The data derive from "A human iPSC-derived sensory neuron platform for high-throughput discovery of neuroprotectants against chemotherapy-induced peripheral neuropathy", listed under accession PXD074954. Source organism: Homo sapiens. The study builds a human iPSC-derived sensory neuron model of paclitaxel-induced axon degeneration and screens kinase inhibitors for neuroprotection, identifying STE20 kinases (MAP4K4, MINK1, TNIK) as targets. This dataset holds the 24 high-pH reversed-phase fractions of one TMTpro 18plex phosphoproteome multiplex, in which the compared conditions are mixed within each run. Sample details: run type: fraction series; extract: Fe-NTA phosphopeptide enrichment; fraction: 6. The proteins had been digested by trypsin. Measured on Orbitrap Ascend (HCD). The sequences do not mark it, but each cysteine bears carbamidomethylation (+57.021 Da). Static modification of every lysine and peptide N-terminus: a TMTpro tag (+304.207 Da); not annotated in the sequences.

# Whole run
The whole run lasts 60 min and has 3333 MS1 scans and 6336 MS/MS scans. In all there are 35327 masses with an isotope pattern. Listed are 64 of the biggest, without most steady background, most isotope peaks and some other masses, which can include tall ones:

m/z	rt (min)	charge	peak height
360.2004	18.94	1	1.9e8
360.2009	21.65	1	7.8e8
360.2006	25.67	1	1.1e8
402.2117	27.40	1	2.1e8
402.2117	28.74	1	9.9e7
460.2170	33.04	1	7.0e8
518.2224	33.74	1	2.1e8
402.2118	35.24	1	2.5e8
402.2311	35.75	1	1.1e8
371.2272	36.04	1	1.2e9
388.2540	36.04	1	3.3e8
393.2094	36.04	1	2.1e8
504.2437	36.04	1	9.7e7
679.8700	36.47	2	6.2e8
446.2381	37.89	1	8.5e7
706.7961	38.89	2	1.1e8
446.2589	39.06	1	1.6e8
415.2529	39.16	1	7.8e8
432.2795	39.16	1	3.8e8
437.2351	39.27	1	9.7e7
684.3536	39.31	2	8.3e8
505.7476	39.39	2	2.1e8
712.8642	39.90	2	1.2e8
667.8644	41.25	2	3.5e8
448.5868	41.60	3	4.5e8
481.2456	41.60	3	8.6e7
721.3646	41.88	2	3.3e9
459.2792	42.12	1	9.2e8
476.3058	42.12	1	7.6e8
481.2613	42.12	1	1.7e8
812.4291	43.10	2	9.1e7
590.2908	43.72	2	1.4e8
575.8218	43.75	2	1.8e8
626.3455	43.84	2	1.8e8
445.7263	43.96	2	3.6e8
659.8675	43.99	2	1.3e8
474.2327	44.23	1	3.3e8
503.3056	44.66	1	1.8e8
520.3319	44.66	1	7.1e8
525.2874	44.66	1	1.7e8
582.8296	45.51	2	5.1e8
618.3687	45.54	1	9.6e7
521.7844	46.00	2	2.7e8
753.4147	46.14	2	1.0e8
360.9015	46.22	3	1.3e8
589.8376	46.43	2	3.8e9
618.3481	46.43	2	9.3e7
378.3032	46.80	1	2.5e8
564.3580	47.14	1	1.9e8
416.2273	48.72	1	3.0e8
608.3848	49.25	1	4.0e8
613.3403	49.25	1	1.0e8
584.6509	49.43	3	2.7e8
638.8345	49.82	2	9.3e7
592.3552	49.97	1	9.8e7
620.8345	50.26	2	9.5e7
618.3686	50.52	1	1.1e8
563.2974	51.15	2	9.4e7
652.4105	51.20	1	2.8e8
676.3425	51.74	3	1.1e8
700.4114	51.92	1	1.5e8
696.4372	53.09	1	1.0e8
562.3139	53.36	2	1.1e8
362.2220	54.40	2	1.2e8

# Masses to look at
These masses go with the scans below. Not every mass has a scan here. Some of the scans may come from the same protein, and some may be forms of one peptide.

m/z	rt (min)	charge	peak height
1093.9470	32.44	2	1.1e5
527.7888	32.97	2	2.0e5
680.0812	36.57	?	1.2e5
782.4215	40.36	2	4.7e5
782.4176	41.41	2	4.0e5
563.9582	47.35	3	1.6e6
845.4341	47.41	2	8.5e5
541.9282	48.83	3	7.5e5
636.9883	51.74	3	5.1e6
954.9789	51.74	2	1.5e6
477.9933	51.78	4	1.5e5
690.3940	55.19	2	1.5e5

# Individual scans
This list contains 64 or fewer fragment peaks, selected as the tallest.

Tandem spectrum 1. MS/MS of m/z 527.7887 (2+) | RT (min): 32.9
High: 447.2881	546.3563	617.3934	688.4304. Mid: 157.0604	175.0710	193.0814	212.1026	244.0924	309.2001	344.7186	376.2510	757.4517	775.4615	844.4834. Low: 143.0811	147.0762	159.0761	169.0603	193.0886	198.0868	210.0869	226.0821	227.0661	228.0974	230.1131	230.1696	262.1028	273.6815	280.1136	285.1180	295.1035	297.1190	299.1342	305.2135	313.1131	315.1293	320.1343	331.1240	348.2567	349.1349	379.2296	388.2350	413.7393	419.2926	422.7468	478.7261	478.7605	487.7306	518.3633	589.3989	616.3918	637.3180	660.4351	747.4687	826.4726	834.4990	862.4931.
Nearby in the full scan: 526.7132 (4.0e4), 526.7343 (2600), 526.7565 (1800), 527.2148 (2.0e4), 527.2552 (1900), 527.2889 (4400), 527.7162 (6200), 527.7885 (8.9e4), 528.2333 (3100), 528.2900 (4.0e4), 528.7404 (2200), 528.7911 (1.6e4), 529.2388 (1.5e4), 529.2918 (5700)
Fragment annotation:
- 193.0814: y2
- 280.1136: y3
- 376.2510: b1
- 447.2881: b2
- 546.3563: b3
- 617.3934: b4
- 688.4304: b5
- 775.4615: b6
- 862.4931: b7
- 175.0710: y2-H2O
- 262.1028: y3-H2O
- 349.1349: y4-H2O
- 757.4517: b6-H2O
- 844.4834: b7-H2O
- 348.2567: a1
- 419.2926: a2
- 518.3633: a3
- 589.3989: a4
- 660.4351: a5
- 747.4687: a6
- 834.4990: a7
- 143.0811: int. AA
- 159.0761: int. AS
- 212.1026: int. AAS-H2O
- 230.1131: int. AAS
- 305.2135: tag ion
Best hit: AAVAASSSS
How sure: 0.99
Close rivals: -
Protein: Large ribosomal subunit protein eL37 (RPL37, P61927)

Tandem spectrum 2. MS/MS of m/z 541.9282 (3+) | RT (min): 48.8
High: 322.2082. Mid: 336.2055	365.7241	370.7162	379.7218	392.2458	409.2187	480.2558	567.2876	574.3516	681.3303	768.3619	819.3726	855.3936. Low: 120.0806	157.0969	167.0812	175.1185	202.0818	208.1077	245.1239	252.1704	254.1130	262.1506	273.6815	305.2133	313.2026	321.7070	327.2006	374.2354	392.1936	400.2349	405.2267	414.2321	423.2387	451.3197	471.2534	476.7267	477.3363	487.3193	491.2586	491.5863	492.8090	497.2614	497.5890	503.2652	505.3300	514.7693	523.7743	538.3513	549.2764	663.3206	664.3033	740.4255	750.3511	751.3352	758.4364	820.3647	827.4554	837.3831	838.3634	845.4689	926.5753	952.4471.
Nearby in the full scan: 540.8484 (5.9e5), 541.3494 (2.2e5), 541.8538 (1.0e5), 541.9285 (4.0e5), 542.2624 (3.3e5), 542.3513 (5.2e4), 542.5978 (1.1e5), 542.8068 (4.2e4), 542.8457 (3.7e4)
Fragment annotation:
- 175.1185: y1
- 262.1506: y2
- 409.2187: y3
- 480.2558: y4
- 567.2876: y5
- 681.3303: y6
- 768.3619: y7
- 855.3936: y8
- 952.4471: y9
- 476.7267: y9(2+)
- 392.2458: b1
- 505.3300: b2
- 245.1239: y2-NH3
- 392.1936: y3-NH3
- 549.2764: y5-H2O
- 663.3206: y6-H2O
- 664.3033: y6-NH3
- 750.3511: y7-H2O
- 751.3352: y7-NH3
- 837.3831: y8-H2O
- 838.3634: y8-NH3
- 487.3193: b2-H2O
- 574.3516: b3-H3PO4
- 758.4364: b5-H3PO4
- 845.4689: b6-H3PO4
- 477.3363: a2
- 202.0818: int. SN
- 120.0806: immonium F
- 305.2133: tag ion
Best hit: SLS[Phospho]PSSNSAFSR
How sure: 0.99
Close rivals: -
Protein: Junctional cadherin 5-associated protein (JCAD, Q9P266)

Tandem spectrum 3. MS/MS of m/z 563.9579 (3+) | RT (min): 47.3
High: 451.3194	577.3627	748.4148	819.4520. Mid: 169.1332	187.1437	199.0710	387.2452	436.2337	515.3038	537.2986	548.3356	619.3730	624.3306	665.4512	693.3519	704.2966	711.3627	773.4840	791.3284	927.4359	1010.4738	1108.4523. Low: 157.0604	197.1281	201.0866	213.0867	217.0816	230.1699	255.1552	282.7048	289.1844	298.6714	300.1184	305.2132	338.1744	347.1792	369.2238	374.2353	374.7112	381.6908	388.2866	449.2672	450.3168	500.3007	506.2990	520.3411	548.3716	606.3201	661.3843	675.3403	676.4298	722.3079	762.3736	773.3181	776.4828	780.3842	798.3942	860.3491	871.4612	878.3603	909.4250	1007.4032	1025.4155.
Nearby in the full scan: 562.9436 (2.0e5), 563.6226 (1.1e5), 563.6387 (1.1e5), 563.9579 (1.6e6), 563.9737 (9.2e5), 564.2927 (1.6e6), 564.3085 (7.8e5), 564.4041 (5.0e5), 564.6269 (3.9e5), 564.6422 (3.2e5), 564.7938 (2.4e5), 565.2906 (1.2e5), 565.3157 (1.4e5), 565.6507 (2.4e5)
Fragment annotation:
- 451.3194: y1
- 282.7048: y2(2+)
- 665.4512: y3
- 722.3079: b3
- 1025.4155: b6
- 776.4828: y4-H2O
- 537.2986: b2-H3PO4
- 624.3306: b3-H3PO4
- 704.2966: b3-H2O
- 711.3627: b4-H3PO4
- 791.3284: b4-H2O
- 798.3942: b5-H3PO4
- 878.3603: b5-H2O
- 927.4359: b6-H3PO4
- 1007.4032: b6-H2O
- 1108.4523: b7-H2O
- 305.2132: tag ion
Best hit: S[Phospho]YSSSETLK
How sure: 0.95
Close rivals: -
Protein: Teneurin-2 (TENM2, Q9NT68) (or a close relative)

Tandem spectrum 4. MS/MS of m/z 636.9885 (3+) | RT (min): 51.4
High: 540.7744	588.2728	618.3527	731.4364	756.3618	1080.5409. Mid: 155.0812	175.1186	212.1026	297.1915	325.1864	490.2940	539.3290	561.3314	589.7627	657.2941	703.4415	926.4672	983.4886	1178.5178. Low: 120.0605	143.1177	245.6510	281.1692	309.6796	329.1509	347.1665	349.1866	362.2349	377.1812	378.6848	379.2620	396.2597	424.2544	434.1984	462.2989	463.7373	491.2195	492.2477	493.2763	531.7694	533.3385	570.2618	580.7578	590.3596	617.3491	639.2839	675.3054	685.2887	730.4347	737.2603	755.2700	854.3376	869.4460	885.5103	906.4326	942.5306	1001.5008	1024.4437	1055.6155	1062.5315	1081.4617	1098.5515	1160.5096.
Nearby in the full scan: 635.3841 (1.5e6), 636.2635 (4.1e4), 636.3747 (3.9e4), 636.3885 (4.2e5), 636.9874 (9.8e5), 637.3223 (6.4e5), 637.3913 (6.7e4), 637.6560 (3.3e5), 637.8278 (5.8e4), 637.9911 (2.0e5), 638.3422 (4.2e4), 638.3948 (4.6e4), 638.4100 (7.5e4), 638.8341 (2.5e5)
Fragment annotation:
- 175.1186: y1
- 347.1665: y3
- 434.1984: y4
- 491.2195: y5
- 588.2728: y6
- 755.2700: y7
- 854.3376: y8
- 1024.4437: y10
- 1081.4617: y11
- 1178.5178: y12
- 589.7627: y12(2+)
- 362.2349: b1
- 490.2940: b2
- 561.3314: b3
- 618.3527: b4
- 731.4364: b5
- 885.5103: b7
- 942.5306: b8
- 1055.6155: b9
- 570.2618: y6-H2O
- 657.2941: y7-H3PO4
- 737.2603: y7-H2O
- 756.3618: y8-H3PO4
- 378.6848: y8-H3PO4(2+)
- 869.4460: y9-H3PO4
- 926.4672: y10-H3PO4
- 463.7373: y10-H3PO4(2+)
- 983.4886: y11-H3PO4
- 492.2477: y11-H3PO4(2+)
- 1080.5409: y12-H3PO4
- 1160.5096: y12-H2O
- 540.7744: y12-H3PO4(2+)
- 580.7578: y12-H2O(2+)
- 462.2989: a2
- 533.3385: a3
- 590.3596: a4
- 703.4415: a5
- 155.0812: int. PG
- 212.1026: int. PGG
- 325.1864: int. GLPG
- 424.2544: int. PGGLV
Best hit: GQAGLPGGLVS[Phospho]PGSGDR
How sure: 0.99
Close rivals: -
Protein: Junctional cadherin 5-associated protein (JCAD, Q9P266)

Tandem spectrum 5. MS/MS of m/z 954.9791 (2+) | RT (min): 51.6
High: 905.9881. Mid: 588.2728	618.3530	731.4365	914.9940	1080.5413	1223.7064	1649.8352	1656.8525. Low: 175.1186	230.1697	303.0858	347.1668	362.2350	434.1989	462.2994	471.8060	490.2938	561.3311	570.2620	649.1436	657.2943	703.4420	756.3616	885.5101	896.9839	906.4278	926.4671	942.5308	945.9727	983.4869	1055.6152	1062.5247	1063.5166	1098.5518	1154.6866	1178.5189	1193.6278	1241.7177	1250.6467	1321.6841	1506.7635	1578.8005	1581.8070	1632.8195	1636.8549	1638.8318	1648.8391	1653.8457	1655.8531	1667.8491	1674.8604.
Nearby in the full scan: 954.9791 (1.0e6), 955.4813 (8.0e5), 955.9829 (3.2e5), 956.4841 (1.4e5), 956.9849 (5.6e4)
Same neutral mass as scan 4, at another charge and at about the same time. The peaks in common include scan 4's b7, b8, b9, y1, y3, y4, y6 and y12.
Fragment annotation:
- 175.1186: y1
- 347.1668: y3
- 434.1989: y4
- 588.2728: y6
- 1178.5189: y12
- 362.2350: b1
- 490.2938: b2
- 561.3311: b3
- 618.3530: b4
- 731.4365: b5
- 885.5101: b7
- 942.5308: b8
- 1055.6152: b9
- 1154.6866: b10
- 1321.6841: b11
- 570.2620: y6-H2O
- 657.2943: y7-H3PO4
- 756.3616: y8-H3PO4
- 926.4671: y10-H3PO4
- 983.4869: y11-H3PO4
- 1080.5413: y12-H3PO4
- 1193.6278: y13-H3PO4
- 1250.6467: y14-H3PO4
- 1223.7064: b11-H3PO4
- 1636.8549: b16-H3PO4
- 462.2994: a2
- 703.4420: a5
- 905.9881: parent-H3PO4(2+)
- 945.9727: parent-H2O(2+)
Best hit: GQAGLPGGLVS[Phospho]PGSGDR
How sure: 0.99
Close rivals: -
Protein: Junctional cadherin 5-associated protein (JCAD, Q9P266)

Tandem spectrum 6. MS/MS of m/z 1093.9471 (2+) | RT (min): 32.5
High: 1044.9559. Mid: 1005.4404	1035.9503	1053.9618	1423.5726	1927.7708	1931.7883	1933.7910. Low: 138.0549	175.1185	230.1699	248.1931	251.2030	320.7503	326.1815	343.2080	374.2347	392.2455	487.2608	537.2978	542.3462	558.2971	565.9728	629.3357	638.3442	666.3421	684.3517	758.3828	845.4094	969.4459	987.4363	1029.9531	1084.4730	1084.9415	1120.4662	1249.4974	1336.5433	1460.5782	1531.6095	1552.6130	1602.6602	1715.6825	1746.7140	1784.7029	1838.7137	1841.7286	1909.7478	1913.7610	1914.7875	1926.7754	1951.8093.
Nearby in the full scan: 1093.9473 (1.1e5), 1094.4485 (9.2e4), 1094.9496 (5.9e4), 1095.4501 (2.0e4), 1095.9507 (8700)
Fragment annotation:
- 175.1185: y1
- 343.2080: y3
- 487.2608: y5
- 558.2971: y6
- 629.3357: y7
- 758.3828: y8
- 845.4094: y9
- 1005.4404: y10
- 1120.4662: y11
- 1249.4974: y12
- 1336.5433: y13
- 1423.5726: y14
- 1552.6130: y15
- 1715.6825: y16
- 326.1815: y3-NH3
- 987.4363: y10-H2O
- 537.2978: b2-H3PO4
- 666.3421: b3-H3PO4
- 969.4459: b6-H3PO4
- 1084.4730: b7-H3PO4
- 1460.5782: b10-H3PO4
- 1531.6095: b11-H3PO4
- 1602.6602: b12-H3PO4
- 1746.7140: b14-H3PO4
- 1914.7875: b16-H3PO4
- 1044.9559: parent-H3PO4(2+)
- 1084.9415: parent-H2O(2+)
Best hit: S[Phospho]YESSEDCSEAAGSPAR
How sure: 0.99
Close rivals: -
Protein: RNA demethylase ALKBH5 (ALKBH5, Q6P6C2)

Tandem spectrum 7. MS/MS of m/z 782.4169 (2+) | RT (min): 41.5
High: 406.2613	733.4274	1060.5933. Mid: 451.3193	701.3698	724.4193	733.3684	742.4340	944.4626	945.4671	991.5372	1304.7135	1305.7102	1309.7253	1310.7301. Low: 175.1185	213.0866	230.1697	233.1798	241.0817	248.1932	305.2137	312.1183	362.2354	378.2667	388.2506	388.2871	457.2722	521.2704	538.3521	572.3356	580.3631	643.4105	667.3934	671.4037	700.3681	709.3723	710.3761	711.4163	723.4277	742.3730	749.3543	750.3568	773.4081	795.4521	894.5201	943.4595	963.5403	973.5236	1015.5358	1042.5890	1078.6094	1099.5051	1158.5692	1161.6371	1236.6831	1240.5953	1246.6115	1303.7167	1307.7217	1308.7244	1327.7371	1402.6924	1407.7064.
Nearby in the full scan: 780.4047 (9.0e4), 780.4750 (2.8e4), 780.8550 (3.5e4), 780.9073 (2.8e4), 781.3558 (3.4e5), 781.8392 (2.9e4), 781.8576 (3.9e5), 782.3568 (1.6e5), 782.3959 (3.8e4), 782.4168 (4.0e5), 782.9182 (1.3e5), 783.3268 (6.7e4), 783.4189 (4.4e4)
Fragment annotation:
- 451.3193: y1
- 580.3631: y2
- 667.3934: y3
- 724.4193: y4
- 795.4521: y5
- 894.5201: y6
- 1158.5692: y8
- 406.2613: b1
- 963.5403: y7-H3PO4
- 1060.5933: y8-H3PO4
- 572.3356: b3-H3PO4
- 671.4037: b4-H3PO4
- 742.4340: b5-H3PO4
- 1015.5358: b8-H3PO4
- 378.2667: a1
- 733.4274: parent-H3PO4(2+)
- 773.4081: parent-H2O(2+)
- 305.2137: tag ion
Best hit: TPS[Phospho]VAGSEK
How sure: 0.99
Close rivals: -
Protein: Junctional cadherin 5-associated protein (JCAD, Q9P266)

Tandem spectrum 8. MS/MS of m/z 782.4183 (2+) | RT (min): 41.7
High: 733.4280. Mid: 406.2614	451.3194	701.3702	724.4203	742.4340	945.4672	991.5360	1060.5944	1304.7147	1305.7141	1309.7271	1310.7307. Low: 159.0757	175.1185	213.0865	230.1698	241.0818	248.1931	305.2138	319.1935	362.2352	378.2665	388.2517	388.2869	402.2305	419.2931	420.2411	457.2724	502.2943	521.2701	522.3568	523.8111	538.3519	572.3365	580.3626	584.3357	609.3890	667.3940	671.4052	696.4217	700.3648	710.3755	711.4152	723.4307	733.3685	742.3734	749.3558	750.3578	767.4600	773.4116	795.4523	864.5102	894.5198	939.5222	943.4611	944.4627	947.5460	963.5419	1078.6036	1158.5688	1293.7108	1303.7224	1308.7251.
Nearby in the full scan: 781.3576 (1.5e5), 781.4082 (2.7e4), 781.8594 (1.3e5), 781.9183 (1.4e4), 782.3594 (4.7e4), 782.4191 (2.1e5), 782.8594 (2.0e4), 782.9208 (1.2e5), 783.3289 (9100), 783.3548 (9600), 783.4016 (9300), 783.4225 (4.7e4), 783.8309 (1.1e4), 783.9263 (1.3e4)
The same precursor as scan 7 and at about the same time. Recurring here: that scan's b1, y1, y2, y3, y4, y5, y6 and y8.
Fragment annotation:
- 451.3194: y1
- 580.3626: y2
- 667.3940: y3
- 724.4203: y4
- 795.4523: y5
- 894.5198: y6
- 1158.5688: y8
- 406.2614: b1
- 963.5419: y7-H3PO4
- 1060.5944: y8-H3PO4
- 572.3365: b3-H3PO4
- 671.4052: b4-H3PO4
- 742.4340: b5-H3PO4
- 378.2665: a1
- 733.4280: parent-H3PO4(2+)
- 773.4116: parent-H2O(2+)
- 305.2138: tag ion
Best hit: TPS[Phospho]VAGSEK
How sure: 0.99
Close rivals: -
Protein: Junctional cadherin 5-associated protein (JCAD, Q9P266)

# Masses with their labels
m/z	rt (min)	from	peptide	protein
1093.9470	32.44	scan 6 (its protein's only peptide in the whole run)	S[Phospho]YESSEDCSEAAGSPAR	ALKBH5 (rests on one peptide)
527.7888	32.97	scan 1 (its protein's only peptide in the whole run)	AAVAASSSS	RPL37 (rests on one peptide)
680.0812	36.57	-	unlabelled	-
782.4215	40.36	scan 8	TPS[Phospho]VAGSEK	JCAD
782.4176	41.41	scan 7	TPS[Phospho]VAGSEK	JCAD
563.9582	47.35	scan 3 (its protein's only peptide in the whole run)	S[Phospho]YSSSETLK	TENM2 (or a close relative) (rests on one peptide)
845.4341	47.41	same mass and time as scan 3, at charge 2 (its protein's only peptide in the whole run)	S[Phospho]YSSSETLK	TENM2 (or a close relative) (rests on one peptide)
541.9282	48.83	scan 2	SLS[Phospho]PSSNSAFSR	JCAD
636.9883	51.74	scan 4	GQAGLPGGLVS[Phospho]PGSGDR	JCAD
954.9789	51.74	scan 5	GQAGLPGGLVS[Phospho]PGSGDR	JCAD
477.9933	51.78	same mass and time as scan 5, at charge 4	GQAGLPGGLVS[Phospho]PGSGDR	JCAD
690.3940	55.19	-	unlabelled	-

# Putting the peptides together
- Scans 2, 4, 5, 7 and 8: 3 peptides of Junctional cadherin 5-associated protein (JCAD, Q9P266). These scans cover residues 755-766, 1223-1231 and 1294-1310 of its 1359 residues.